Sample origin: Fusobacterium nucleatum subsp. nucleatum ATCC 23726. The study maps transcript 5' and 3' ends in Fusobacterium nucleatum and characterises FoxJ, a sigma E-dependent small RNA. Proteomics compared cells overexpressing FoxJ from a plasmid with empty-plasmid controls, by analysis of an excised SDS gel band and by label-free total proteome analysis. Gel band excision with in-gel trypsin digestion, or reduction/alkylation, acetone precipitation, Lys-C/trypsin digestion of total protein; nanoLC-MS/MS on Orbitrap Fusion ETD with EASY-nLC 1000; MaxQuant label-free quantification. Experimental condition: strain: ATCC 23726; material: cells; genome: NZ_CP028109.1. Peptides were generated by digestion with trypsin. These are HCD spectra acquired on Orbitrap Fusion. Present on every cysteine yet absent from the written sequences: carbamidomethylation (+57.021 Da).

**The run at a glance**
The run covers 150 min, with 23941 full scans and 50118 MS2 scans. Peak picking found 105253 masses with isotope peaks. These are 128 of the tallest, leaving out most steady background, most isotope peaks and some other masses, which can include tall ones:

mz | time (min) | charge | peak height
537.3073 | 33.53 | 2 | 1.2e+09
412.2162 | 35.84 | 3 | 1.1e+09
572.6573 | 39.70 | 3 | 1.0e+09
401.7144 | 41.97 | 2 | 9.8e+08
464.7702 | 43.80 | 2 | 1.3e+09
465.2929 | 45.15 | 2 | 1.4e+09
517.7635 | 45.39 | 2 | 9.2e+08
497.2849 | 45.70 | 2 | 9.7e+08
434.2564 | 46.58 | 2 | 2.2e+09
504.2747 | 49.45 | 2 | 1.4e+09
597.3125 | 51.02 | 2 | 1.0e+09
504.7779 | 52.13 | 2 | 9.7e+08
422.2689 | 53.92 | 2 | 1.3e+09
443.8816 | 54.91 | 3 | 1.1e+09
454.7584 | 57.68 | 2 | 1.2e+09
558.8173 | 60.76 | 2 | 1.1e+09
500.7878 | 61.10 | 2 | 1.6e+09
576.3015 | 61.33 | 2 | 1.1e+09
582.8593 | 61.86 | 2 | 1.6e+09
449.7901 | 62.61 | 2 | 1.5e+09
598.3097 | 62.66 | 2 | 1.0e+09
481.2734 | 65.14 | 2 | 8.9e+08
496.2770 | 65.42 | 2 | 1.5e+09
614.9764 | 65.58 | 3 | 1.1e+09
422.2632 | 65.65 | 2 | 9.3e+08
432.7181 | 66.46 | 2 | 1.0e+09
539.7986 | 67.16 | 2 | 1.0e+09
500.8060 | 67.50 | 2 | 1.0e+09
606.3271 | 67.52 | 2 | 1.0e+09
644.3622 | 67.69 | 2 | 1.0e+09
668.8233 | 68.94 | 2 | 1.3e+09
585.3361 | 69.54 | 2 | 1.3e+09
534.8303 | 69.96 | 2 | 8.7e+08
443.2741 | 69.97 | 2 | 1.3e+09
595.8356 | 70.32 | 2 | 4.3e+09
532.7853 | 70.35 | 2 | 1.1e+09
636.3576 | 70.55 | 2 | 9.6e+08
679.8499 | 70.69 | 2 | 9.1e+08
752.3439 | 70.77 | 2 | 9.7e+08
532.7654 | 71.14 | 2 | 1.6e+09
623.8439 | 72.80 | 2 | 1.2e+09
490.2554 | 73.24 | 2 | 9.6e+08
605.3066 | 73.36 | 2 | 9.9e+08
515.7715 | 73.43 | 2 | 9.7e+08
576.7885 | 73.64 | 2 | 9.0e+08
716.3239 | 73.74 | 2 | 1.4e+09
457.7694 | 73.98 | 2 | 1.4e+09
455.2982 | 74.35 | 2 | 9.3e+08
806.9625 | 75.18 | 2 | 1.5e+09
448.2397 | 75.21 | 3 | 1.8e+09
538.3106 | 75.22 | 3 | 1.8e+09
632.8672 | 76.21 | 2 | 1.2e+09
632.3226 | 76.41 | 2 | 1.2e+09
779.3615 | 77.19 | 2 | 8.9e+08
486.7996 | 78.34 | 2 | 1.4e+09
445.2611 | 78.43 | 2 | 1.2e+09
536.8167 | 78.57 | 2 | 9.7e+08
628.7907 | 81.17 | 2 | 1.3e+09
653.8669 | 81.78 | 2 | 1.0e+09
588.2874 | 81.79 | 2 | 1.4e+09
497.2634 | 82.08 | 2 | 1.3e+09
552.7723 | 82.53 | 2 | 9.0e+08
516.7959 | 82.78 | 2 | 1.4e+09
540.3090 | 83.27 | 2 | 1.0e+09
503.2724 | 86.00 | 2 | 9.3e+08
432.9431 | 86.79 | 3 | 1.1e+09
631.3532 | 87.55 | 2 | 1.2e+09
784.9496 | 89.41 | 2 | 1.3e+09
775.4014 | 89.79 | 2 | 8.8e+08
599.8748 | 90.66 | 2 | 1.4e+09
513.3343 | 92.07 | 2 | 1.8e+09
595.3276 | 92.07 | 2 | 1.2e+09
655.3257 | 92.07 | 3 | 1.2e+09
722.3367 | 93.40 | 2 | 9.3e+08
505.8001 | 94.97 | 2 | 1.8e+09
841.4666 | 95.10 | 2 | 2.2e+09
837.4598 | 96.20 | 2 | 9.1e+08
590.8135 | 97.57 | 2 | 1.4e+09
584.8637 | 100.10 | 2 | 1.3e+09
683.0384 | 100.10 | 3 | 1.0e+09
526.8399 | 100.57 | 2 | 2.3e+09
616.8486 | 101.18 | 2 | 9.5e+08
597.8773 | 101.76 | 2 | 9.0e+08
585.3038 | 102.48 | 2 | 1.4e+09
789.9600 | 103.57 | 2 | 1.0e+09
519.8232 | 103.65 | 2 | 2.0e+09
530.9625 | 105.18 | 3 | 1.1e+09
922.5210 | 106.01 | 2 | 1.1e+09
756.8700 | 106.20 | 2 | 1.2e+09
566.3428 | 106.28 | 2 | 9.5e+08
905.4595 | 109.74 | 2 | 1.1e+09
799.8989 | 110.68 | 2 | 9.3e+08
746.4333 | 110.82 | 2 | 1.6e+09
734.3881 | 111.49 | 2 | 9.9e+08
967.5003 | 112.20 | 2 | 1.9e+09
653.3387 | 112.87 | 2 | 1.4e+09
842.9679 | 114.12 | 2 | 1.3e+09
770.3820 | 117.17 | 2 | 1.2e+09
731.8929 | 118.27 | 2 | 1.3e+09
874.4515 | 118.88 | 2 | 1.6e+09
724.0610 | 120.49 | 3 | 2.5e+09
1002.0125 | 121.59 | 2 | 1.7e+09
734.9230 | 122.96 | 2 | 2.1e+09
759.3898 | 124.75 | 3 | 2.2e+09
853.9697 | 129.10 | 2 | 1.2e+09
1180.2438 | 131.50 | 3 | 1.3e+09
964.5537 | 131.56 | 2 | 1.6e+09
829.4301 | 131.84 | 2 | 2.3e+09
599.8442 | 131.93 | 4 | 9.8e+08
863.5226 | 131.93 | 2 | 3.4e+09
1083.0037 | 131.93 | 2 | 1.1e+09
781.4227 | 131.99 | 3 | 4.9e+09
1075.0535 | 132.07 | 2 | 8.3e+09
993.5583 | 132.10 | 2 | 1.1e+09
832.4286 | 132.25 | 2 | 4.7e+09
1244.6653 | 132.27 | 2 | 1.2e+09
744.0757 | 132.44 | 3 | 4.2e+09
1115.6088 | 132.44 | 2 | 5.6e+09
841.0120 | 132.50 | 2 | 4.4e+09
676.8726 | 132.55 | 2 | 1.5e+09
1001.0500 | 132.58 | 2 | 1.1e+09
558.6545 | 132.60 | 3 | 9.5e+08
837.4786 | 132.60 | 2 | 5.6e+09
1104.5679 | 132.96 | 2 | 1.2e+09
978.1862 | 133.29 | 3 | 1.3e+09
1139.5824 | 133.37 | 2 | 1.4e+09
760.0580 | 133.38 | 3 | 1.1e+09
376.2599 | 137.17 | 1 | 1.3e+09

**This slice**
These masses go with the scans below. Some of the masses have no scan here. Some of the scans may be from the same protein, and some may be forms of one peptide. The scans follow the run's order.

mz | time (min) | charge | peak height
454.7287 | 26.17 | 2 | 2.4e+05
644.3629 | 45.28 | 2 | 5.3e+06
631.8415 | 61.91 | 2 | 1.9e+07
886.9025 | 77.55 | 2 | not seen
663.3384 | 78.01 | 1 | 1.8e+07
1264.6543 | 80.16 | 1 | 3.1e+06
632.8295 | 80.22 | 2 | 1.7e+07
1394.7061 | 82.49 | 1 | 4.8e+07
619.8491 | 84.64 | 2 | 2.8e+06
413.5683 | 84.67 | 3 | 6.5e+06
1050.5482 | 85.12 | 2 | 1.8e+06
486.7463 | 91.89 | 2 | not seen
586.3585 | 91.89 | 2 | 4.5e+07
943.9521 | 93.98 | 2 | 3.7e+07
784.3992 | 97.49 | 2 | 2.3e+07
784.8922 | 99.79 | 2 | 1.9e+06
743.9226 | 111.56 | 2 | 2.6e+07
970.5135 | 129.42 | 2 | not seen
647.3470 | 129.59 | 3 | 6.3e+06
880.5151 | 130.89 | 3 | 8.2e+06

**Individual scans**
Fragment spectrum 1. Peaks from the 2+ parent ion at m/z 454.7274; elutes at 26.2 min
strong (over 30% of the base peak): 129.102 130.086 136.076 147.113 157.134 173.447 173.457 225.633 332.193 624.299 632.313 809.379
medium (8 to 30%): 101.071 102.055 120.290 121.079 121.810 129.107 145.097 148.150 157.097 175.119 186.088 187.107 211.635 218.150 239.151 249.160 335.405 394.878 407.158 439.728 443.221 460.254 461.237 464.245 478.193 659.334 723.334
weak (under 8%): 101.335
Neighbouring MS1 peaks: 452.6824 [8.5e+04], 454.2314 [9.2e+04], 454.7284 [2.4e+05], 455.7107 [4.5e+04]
Peptide matches:
  VGQYENAK (prob. 99%)
From: UDP-N-acetylglucosamine--N-acetylmuramyl-(pentapeptide) pyrophosphoryl-undecaprenol N-acetylglucosamine transferase (murG, Q8R5N5)
Peak identities: a2 = 129.10, imm(Y) = 136.08, y1 = 147.11, y1-NH3 = 130.09, y7 = 809.38, y3 = 332.19, y5 = 624.30, imm(Q) = 101.07, y2 = 218.15, y4-H2O = 443.22, y4 = 461.24, b2 = 157.10, GQYE internal = 478.19, YEN internal = 407.16, imm(E) = 102.06

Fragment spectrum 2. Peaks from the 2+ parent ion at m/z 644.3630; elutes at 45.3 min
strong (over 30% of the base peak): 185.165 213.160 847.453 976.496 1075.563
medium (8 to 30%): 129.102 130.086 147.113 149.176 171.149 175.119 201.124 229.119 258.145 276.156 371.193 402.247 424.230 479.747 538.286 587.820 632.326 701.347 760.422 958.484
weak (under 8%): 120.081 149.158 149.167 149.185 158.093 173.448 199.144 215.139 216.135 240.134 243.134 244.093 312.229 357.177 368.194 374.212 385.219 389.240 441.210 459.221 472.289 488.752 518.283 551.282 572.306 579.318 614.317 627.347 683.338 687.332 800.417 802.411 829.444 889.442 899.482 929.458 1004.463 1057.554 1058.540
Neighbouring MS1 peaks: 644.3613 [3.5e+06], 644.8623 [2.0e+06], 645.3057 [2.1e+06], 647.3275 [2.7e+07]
Peptide matches:
  LVVESKNELEK (prob. 99%)
From: TIGR00255 family protein (HMPREF0397_1846, D5RF61)
Peak identities: a2 = 185.17, b2 = 213.16, y9 = 1075.56, y7 = 847.45, y8 = 976.50, y1-H2O = 129.10, y9^2 = 538.29, y1 = 147.11, y5 = 632.33, y8-H2O^2 = 479.75, y1-NH3 = 130.09, VE internal = 229.12, VE-CO internal = 201.12, y7^2 = 424.23, y2-H2O = 258.15, y2 = 276.16, VV-CO internal = 171.15, y8-H2O = 958.48, y6 = 760.42, y10^2 = 587.82, y3 = 389.24, SK internal = 216.14, b3 = 312.23, NEL internal = 357.18, y4 = 518.28, y8^2 = 488.75, VV internal = 199.14, EL internal = 243.13, NE internal = 244.09, b8 = 899.48, y9-H2O = 1057.55, ESKN internal = 459.22, y9-NH3 = 1058.54, y5-H2O = 614.32, y7-H2O = 829.44, EL-CO internal = 215.14
Likely co-fragmented peptide: EGVDSNTDSPIR, 2+, precursor 645.30. Ions: y1 = 175.12, y4 = 472.29, y7 = 802.41, y8 = 889.44, y9 = 1004.46

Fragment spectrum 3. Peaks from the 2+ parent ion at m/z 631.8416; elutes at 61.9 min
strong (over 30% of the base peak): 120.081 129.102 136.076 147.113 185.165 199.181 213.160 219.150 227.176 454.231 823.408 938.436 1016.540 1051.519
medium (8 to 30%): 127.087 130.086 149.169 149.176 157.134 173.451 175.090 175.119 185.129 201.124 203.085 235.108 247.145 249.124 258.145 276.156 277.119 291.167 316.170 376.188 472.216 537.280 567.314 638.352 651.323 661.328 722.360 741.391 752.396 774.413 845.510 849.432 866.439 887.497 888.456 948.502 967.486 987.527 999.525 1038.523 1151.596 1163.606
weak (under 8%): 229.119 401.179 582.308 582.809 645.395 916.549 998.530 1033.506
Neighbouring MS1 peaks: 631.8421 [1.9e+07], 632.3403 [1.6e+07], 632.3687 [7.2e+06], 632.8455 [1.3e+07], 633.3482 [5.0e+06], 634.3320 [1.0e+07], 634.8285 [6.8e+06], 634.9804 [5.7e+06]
Peptide matches:
  VFEIIRNDEK (prob. 99%)
From: UDP-N-acetylglucosamine--N-acetylmuramyl-(pentapeptide) pyrophosphoryl-undecaprenol N-acetylglucosamine transferase (murG, Q8R5N5)
Peak identities: a2 = 219.15, imm(F) = 120.08, y1-H2O = 129.10, y8 = 1016.54, y1 = 147.11, y2-H2O = 258.15, b2 = 247.15, b8 = 987.53, y7 = 887.50, y6 = 774.41, y1-NH3 = 130.09, b3 = 376.19, y2 = 276.16, y9 = 1163.61, y5 = 661.33, y8-H2O+i = 999.53, y9^2+i = 582.81, y8-H2O = 998.53, y9^2 = 582.31
Likely co-fragmented peptide: IVLDTANGAAYR, 2+, precursor 632.34. Ions: y1 = 175.12, b2 = 213.16, y5 = 537.28, y6 = 651.32, y7 = 722.36, y8 = 823.41, y9 = 938.44, y10 = 1051.52

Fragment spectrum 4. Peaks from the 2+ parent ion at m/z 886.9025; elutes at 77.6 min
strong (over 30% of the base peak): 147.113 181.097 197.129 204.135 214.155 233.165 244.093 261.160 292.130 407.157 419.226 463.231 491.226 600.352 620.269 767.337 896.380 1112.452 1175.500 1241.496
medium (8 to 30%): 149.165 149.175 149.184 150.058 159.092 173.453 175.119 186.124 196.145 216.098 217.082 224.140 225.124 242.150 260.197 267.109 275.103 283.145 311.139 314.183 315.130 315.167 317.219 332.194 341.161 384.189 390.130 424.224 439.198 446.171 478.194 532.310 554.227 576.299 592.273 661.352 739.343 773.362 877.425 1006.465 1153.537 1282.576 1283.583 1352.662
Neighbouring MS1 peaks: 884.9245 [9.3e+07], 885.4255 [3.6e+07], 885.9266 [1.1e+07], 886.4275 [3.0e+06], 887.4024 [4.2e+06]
Peptide matches:
  [Gln->pyro-Glu]-QLEHEFETDEISQGK (prob. 99%)
From: TIGR00255 family protein (HMPREF0397_1846, D5RF61)
Peak identities: b5 = 620.27, y4 = 419.23, b4 = 491.23, y2 = 204.14, b10 = 1241.50, a4 = 463.23, b9 = 1112.45, b6 = 767.34, y1 = 147.11, b7 = 896.38, a2 = 197.13, y8 = 877.43, y3-NH3 = 315.17, y10 = 1153.54, a5 = 592.27, y3 = 332.19, y5 = 532.31, y2-H2O = 186.12, a6 = 739.34, y9 = 1006.47, y11+i = 1283.58, y11 = 1282.58, y3-H2O = 314.18, y6 = 661.35, b2 = 225.12

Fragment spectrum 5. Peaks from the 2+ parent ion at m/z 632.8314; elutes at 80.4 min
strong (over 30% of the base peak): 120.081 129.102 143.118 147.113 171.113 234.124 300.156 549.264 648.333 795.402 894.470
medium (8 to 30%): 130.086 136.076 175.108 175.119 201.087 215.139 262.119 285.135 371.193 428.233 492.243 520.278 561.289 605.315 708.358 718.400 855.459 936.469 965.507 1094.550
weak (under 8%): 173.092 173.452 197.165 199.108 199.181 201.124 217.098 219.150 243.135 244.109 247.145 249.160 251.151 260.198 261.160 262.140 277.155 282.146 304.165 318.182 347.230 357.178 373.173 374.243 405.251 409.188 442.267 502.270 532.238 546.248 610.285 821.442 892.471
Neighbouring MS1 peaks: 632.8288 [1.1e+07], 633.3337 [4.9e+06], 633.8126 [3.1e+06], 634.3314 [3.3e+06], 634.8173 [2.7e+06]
Peptide matches:
  GIEAVFVGSTER (prob. 99%)
From: a variant or close relative of UDP-N-acetylglucosamine--N-acetylmuramyl-(pentapeptide) pyrophosphoryl-undecaprenol N-acetylglucosamine transferase (murG, Q8R5N5)
Peak identities: y7 = 795.40, a2 = 143.12, y5 = 549.26, b2 = 171.11, y6 = 648.33, y8 = 894.47, imm(F) = 120.08, b3 = 300.16, y9 = 965.51, y1 = 175.12, b4 = 371.19, y10 = 1094.55, EA internal = 201.09, y4 = 492.24, IE-CO internal = 215.14, VF internal = 247.15, VF-CO internal = 219.15, b3-H2O = 282.15, IE internal = 243.14, y5-NH3 = 532.24, EA-CO internal = 173.09, AVF internal = 318.18, y2 = 304.17

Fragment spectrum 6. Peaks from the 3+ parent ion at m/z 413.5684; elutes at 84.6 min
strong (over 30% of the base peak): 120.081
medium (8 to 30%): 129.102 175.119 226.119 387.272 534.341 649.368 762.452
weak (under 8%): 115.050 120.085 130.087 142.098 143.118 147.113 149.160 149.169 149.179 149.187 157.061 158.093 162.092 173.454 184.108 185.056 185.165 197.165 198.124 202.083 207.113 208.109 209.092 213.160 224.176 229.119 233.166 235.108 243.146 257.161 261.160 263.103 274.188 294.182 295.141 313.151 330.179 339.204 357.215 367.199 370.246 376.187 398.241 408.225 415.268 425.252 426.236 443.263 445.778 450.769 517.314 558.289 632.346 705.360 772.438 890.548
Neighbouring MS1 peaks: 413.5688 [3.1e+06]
Peptide matches:
  FSNKLDFLVR (prob. 99%)
From: TIGR00255 family protein (HMPREF0397_1846, D5RF61)
Peak identities: imm(F) = 120.08, y4 = 534.34, y5 = 649.37, y6 = 762.45, y1 = 175.12, y3 = 387.27, y2 = 274.19, LDF internal = 376.19, y2-NH3 = 257.16, a2 = 207.11, DF internal = 263.10, b2 = 235.11, y7 = 890.55, y1-NH3 = 158.09, FL internal = 261.16, FL-CO internal = 233.17, LV-CO internal = 185.17, LV internal = 213.16, SNKL internal = 443.26, y3-NH3 = 370.25, SN internal = 202.08, NK internal = 243.15, y4-NH3 = 517.31, y7^2 = 445.78, LD internal = 229.12, y5-NH3 = 632.35, KLD internal = 357.22, SNK internal = 330.18, b6 = 705.36

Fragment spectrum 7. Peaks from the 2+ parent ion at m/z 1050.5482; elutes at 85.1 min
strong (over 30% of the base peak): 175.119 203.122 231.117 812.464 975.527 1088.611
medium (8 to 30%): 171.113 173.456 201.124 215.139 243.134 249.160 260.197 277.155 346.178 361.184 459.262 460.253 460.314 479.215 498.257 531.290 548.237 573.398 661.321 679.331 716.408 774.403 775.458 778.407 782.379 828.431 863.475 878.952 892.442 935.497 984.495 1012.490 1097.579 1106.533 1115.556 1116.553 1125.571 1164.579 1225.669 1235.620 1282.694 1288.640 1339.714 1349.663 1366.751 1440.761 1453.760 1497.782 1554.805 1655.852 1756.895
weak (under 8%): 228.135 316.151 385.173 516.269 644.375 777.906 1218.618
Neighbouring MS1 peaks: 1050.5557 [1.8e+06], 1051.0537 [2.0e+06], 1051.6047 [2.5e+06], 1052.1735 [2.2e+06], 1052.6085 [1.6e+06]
Peptide matches:
  VMLTTGGTGGHIYPALAVADR (prob. 99%)
From: UDP-N-acetylglucosamine--N-acetylmuramyl-(pentapeptide) pyrophosphoryl-undecaprenol N-acetylglucosamine transferase (murG, Q8R5N5)
Peak identities: y8 = 812.46, y9 = 975.53, y10 = 1088.61, b2 = 231.12, y1 = 175.12, a2 = 203.12, y16 = 1554.81, b11 = 1012.49, y13 = 1339.71, y17 = 1655.85, y11 = 1225.67, y12 = 1282.69, LT internal = 215.14, a11 = 984.50, IY-CO internal = 249.16, IY internal = 277.16, b12 = 1125.57, y5 = 531.29, y18 = 1756.90, y3 = 361.18, y15 = 1497.78, b13 = 1288.64, y17^2 = 828.43, y18^2 = 878.95, MLT internal = 346.18, y4 = 460.25, y14 = 1440.76, AV internal = 171.11, a12 = 1097.58, y19^2 = 935.50, y16^2+i = 778.41, y6 = 644.38, y16^2 = 777.91

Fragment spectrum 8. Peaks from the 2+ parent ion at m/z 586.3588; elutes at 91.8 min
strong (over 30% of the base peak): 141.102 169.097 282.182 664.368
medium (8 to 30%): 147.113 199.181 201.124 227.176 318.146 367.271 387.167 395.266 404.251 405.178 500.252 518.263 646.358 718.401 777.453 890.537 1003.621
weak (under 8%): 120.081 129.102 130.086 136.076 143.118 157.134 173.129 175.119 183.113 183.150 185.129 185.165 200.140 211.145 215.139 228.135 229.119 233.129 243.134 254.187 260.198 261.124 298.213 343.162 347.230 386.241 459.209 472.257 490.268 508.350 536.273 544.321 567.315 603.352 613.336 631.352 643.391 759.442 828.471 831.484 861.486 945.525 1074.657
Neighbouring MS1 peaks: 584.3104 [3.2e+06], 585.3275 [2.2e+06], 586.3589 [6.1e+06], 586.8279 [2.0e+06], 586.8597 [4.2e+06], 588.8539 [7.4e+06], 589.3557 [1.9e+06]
Peptide matches:
  PAIIIPYGSIK (prob. 99%)
From: UDP-N-acetylglucosamine--N-acetylmuramyl-(pentapeptide) pyrophosphoryl-undecaprenol N-acetylglucosamine transferase (murG, Q8R5N5)
Peak identities: y6 = 664.37, b2 = 169.10, b3 = 282.18, a2 = 141.10, y7 = 777.45, SI internal = 201.12, b4 = 395.27, PYGS internal = 405.18, y4 = 404.25, y8 = 890.54, a4 = 367.27, II-CO internal = 199.18, PYG internal = 318.15, II internal = 227.18, y1 = 147.11, PYGSI internal = 518.26, y9 = 1003.62, y6-H2O = 646.36, y1-H2O = 129.10, y5 = 567.32, y2 = 260.20, imm(Y) = 136.08, PY-CO internal = 233.13, AII internal = 298.21, PY internal = 261.12, y3 = 347.23, y10 = 1074.66, y1-NH3 = 130.09, AI internal = 185.13, y4-H2O = 386.24, y7-H2O = 759.44, IP internal = 211.15, IP-CO internal = 183.15, SI-H2O internal = 183.11, SI-CO internal = 173.13, b5 = 508.35, a3 = 254.19, AI-CO internal = 157.13

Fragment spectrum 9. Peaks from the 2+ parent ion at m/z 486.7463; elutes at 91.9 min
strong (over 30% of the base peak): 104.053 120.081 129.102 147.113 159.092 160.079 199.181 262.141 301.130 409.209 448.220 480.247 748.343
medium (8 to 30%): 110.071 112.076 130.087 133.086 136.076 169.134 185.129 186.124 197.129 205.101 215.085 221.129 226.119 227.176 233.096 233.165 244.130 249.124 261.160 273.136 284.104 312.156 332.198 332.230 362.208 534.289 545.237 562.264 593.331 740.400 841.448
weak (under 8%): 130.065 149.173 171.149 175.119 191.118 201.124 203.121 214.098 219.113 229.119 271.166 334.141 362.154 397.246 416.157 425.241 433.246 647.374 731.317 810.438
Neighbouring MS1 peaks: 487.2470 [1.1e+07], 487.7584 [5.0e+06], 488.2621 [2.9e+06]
Peptide matches:
  MTFLAFDK (prob. 99%)
From: UDP-N-acetylglucosamine--N-acetylmuramyl-(pentapeptide) pyrophosphoryl-undecaprenol N-acetylglucosamine transferase (murG, Q8R5N5)
Peak identities: y2 = 262.14, imm(F) = 120.08, y1-H2O = 129.10, y4 = 480.25, imm(M) = 104.05, y1 = 147.11, y3 = 409.21, a2 = 205.10, y5 = 593.33, y1-NH3 = 130.09, FLA internal = 332.20, y6 = 740.40, b2-H2O = 215.09, TFL internal = 362.21, b2 = 233.10, y7 = 841.45, y2-H2O = 244.13, b3-H2O = 362.15, AFD internal = 334.14, TFLA internal = 433.25
Likely co-fragmented peptide: LLPVDIYLSDGKK, 3+, precursor 487.62. Ions: b2 = 227.18, y3 = 332.23, y5 = 534.29, y6 = 647.37, y7 = 810.44

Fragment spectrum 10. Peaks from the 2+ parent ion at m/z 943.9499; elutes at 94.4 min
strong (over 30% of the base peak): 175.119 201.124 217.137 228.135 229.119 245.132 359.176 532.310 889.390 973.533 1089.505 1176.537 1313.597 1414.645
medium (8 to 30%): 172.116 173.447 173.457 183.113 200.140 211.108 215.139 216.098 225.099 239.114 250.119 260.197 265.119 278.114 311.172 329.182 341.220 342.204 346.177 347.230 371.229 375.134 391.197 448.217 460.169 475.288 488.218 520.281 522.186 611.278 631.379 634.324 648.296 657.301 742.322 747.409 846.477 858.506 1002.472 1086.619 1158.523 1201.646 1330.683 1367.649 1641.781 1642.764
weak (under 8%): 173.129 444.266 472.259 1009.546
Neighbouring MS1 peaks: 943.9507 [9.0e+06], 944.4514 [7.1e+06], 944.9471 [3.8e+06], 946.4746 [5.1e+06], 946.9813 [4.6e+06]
Peptide matches:
  LNYEDENYVINMEIK (prob. 99%)
From: TIGR00255 family protein (HMPREF0397_1846, D5RF61)
Peak identities: b2 = 228.14, a2 = 200.14, y2 = 260.20, y6 = 747.41, y5 = 634.32, b2-NH3 = 211.11, y7 = 846.48, y4 = 520.28, b3 = 391.20, y11 = 1367.65, y3-H2O = 371.23, y8 = 1009.55
Likely co-fragmented peptide: MINLTHSSIFMYSADR, 2+, precursor 943.45. Ions: y1 = 175.12, b2 = 245.13, b3 = 359.18, y4 = 448.22, b4 = 472.26, y5 = 611.28, y6 = 742.32, y7 = 889.39, y8 = 1002.47, y9 = 1089.51, y10 = 1176.54, y11 = 1313.60, y12 = 1414.65, y14 = 1641.78

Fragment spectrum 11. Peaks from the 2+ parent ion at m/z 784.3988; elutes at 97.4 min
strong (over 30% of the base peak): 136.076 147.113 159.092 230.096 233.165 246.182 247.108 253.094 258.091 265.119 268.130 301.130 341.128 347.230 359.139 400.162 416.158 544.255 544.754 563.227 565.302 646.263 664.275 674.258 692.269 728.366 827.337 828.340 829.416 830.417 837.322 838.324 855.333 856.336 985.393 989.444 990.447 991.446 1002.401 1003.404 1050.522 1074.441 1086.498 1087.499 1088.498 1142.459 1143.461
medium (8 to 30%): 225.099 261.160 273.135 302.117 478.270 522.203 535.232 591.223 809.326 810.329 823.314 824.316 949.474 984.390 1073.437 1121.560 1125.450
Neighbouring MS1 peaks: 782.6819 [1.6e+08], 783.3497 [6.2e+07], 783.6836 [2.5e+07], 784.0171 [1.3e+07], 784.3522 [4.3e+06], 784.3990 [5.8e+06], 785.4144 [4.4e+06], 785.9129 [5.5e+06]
Peptide matches:
  IFWATGNNFEQLK (prob. 90%)
From: UDP-N-acetylglucosamine--N-acetylmuramyl-(pentapeptide) pyrophosphoryl-undecaprenol N-acetylglucosamine transferase (murG, Q8R5N5)
Peak identities: imm(W) = 159.09, y1 = 147.11, a2 = 233.17, y9 = 1050.52, y10 = 1121.56, b2 = 261.16, y8 = 949.47

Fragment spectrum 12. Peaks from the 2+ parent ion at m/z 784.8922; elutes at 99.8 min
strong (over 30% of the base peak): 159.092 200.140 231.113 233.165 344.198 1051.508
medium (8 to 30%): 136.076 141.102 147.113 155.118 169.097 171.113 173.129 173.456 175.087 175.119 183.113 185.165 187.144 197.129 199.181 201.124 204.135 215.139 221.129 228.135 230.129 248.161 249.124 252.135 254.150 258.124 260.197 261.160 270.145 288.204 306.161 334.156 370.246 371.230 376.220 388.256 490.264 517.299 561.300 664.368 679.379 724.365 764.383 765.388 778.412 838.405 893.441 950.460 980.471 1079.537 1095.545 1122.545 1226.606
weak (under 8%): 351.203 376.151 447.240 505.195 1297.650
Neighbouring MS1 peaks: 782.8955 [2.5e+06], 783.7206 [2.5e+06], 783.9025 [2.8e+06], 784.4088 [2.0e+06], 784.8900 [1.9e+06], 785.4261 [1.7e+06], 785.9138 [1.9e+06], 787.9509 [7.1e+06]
Relative to scan 11, the neutral mass is about 0.99 Da heavier. The peaks in common include scan 11's b2 and y1. Shifted by that mass: that scan's y8 to 950.46, y9 to 1051.51, y10 to 1122.55.
Peptide matches:
  IFWATGN[Deamidated]NFEQLK (prob. 90%)
  IFWATGNN[Deamidated]FEQLK (prob. 5%)
The doubt is over which residue is modified.
From: UDP-N-acetylglucosamine--N-acetylmuramyl-(pentapeptide) pyrophosphoryl-undecaprenol N-acetylglucosamine transferase (murG, Q8R5N5)
Peak identities under the best match: imm(W) = 159.09, a2 = 233.17, y9 = 1051.51, y10 = 1122.55, y8 = 950.46, y6 = 778.41, y1 = 147.11, b2 = 261.16, y7 = 893.44, y3-NH3 = 371.23, y2 = 260.20, y5 = 664.37, y3 = 388.26, y4 = 517.30, y3-H2O = 370.25, b3 = 447.24

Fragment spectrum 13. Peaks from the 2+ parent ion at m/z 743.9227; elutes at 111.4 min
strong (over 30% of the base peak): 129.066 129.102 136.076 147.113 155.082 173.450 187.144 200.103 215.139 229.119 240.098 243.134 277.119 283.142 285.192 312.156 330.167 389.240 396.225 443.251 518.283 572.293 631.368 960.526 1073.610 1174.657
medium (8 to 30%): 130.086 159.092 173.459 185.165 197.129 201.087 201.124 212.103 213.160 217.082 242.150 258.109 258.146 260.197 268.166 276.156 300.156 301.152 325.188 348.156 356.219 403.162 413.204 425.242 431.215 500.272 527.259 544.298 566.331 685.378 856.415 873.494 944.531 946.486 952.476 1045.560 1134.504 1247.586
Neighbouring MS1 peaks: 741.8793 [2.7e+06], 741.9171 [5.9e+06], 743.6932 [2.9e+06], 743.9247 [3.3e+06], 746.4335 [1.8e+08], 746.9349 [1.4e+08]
Peptide matches:
  AGALTISEIIELEK (prob. 99%)
From: UDP-N-acetylglucosamine--N-acetylmuramyl-(pentapeptide) pyrophosphoryl-undecaprenol N-acetylglucosamine transferase (murG, Q8R5N5)
Peak identities: b3 = 200.10, y8 = 960.53, ISE internal = 330.17, b2 = 129.07, b5-H2O = 396.23, y9 = 1073.61, y4 = 518.28, y10 = 1174.66, y1 = 147.11, y3 = 389.24, ISE-H2O internal = 312.16, y5 = 631.37, ISEI internal = 443.25, y1-H2O = 129.10, y2-H2O = 258.15, y2 = 276.16, y4-H2O = 500.27, EII internal = 356.22, y7 = 873.49, y1-NH3 = 130.09, GAL internal = 242.15, TISE internal = 431.22

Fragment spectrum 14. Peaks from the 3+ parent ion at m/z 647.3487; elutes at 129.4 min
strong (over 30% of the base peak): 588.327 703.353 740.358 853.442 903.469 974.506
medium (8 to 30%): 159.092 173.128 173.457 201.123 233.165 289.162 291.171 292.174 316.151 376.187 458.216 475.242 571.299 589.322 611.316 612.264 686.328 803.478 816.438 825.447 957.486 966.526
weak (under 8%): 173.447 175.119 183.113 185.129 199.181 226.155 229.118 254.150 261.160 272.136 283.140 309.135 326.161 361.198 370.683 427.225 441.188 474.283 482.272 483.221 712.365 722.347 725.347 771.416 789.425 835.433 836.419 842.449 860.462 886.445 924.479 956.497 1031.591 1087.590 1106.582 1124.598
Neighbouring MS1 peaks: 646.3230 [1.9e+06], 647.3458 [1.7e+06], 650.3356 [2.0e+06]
Peptide matches:
  KPNAAEEIIASLDIWRN (prob. 99%)
From: UDP-N-acetylglucosamine--N-acetylmuramyl-(pentapeptide) pyrophosphoryl-undecaprenol N-acetylglucosamine transferase (murG, Q8R5N5)
Peak identities: b8 = 853.44, b7 = 740.36, y5 = 703.35, y8 = 974.51, y7 = 903.47, y4 = 588.33, y3 = 475.24, y6 = 816.44, SL internal = 201.12, b6 = 611.32, b9 = 966.53, a8 = 825.45, y4-NH3 = 571.30, PNAAEE internal = 612.26, SLD internal = 316.15, SL-CO internal = 173.13, imm(W) = 159.09, y2 = 289.16, y5-NH3 = 686.33, y8-NH3 = 957.49, y3-NH3 = 458.22, b5 = 482.27, b7-H2O = 722.35, b11-H2O = 1106.58, y2-NH3 = 272.14, y7-NH3 = 886.45, y9 = 1087.59, y8-H2O = 956.50, LD internal = 229.12, PNA internal = 283.14, b8-H2O = 835.43, b8^2 = 427.23, b11 = 1124.60, b8-NH3 = 836.42, b7^2 = 370.68, IA internal = 185.13, PNAAE internal = 483.22, SL-H2O internal = 183.11, a7 = 712.37, b2 = 226.16

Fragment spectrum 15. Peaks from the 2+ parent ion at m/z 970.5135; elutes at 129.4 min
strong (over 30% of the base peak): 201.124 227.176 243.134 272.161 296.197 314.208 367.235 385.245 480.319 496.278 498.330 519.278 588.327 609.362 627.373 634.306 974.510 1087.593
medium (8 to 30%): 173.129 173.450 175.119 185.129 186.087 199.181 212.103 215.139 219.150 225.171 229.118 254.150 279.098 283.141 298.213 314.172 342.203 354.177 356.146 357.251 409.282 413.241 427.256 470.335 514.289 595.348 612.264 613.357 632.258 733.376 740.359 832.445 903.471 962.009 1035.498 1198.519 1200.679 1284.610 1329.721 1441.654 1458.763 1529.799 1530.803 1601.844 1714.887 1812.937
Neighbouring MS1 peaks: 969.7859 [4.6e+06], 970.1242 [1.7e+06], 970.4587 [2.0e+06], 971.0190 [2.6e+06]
The same neutral mass as scan 14, at another charge and at about the same time. The peaks in common include that scan's b7, y4, y7, y8 and y9.
Peptide matches:
  KPNAAEEIIASLDIWRN (prob. 99%)
From: UDP-N-acetylglucosamine--N-acetylmuramyl-(pentapeptide) pyrophosphoryl-undecaprenol N-acetylglucosamine transferase (murG, Q8R5N5)
Peak identities: y4 = 588.33, y8 = 974.51, y9 = 1087.59, y12 = 1458.76, y10 = 1200.68, y11 = 1329.72, y7 = 903.47, y13+i = 1530.80, y13 = 1529.80, parent-NH3^2 = 962.01, b7 = 740.36, y15 = 1714.89

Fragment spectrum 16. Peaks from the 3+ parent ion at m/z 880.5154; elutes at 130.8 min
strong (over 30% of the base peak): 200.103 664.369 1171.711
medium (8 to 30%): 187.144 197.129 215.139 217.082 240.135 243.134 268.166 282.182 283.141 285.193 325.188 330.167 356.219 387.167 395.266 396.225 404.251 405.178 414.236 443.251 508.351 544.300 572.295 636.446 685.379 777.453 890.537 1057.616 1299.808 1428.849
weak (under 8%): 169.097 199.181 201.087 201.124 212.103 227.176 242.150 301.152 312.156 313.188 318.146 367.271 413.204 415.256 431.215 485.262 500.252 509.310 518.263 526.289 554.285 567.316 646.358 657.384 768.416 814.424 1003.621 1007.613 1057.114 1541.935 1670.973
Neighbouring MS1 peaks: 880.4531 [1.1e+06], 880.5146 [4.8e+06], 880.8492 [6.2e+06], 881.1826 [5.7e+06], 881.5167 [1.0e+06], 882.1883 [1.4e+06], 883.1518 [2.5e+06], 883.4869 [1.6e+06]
Against scan 13, this peptide measures about 1152.69 Da heavier. The peaks in common include that scan's b3. Shifted by that mass: scan 13's y1 to 1299.81 (y12 here), y2 to 1428.85 (y13 here), y3 to 1541.94 (y14 here), y4 to 1670.97 (y15 here).
Peptide matches:
  AGALTISEIIELEKPAIIIPYGSIK (prob. 99%)
From: UDP-N-acetylglucosamine--N-acetylmuramyl-(pentapeptide) pyrophosphoryl-undecaprenol N-acetylglucosamine transferase (murG, Q8R5N5)
Peak identities: y6 = 664.37, y11 = 1171.71, b3 = 200.10, b5-H2O = 396.23, ISE internal = 330.17, y7 = 777.45, PAII internal = 395.27, LT internal = 215.14, EI internal = 243.13, a4 = 285.19, PAI internal = 282.18, y8 = 890.54, ISEI internal = 443.25, y12 = 1299.81, EII internal = 356.22, LT-CO internal = 187.14, PAIII internal = 508.35, LT-H2O internal = 197.13, y19^2+i = 1057.62, b5 = 414.24, PYGS internal = 405.18, SE internal = 217.08, y4 = 404.25, y13 = 1428.85, EIIE internal = 485.26, ISE-H2O internal = 312.16, b6-H2O = 509.31, TISE internal = 431.22, GAL internal = 242.15, PA internal = 169.10, PYGSI internal = 518.26, b4 = 313.19, y19^2 = 1057.11, PYG internal = 318.15, y15 = 1670.97, IS internal = 201.12, II internal = 227.18, y6-H2O = 646.36, y14 = 1541.94, y5 = 567.32, II-CO internal = 199.18, y9 = 1003.62, LTIS internal = 415.26

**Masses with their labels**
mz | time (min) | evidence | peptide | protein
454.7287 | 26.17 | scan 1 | VGQYENAK | murG
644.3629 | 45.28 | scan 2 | LVVESKNELEK | TIGR00255 family protein (D5RF61)
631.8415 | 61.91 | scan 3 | VFEIIRNDEK | murG
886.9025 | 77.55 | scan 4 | [Gln->pyro-Glu]-QLEHEFETDEISQGK | TIGR00255 family protein (D5RF61)
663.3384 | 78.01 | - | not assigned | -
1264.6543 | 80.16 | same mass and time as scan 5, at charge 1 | GIEAVFVGSTER | a variant or close relative of murG
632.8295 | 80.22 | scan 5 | GIEAVFVGSTER | a variant or close relative of murG
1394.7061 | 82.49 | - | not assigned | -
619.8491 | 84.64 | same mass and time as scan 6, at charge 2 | FSNKLDFLVR | TIGR00255 family protein (D5RF61)
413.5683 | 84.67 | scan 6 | FSNKLDFLVR | TIGR00255 family protein (D5RF61)
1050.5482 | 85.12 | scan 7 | VMLTTGGTGGHIYPALAVADR | murG
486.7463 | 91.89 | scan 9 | MTFLAFDK | murG
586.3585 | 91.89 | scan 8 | PAIIIPYGSIK | murG
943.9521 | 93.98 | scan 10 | LNYEDENYVINMEIK | TIGR00255 family protein (D5RF61)
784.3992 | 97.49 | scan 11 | IFWATGNNFEQLK | murG
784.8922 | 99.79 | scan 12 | IFWATGN[Deamidated]NFEQLK (site uncertain) | murG
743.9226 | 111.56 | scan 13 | AGALTISEIIELEK | murG
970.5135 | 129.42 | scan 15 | KPNAAEEIIASLDIWRN | murG
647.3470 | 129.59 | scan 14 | KPNAAEEIIASLDIWRN | murG
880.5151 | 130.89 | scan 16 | AGALTISEIIELEKPAIIIPYGSIK | murG

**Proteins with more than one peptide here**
- Scans 1, 3, 5, 7, 8, 9, 11, 12, 13, 14, 15 and 16: 10 peptides of UDP-N-acetylglucosamine--N-acetylmuramyl-(pentapeptide) pyrophosphoryl-undecaprenol N-acetylglucosamine transferase (murG, Q8R5N5) or of its close relatives.
- Scans 2, 4, 6 and 10: 4 peptides of TIGR00255 family protein (HMPREF0397_1846, D5RF61). These scans cover residues 10-24, 102-111, 231-245 and 273-283 of its 292 residues.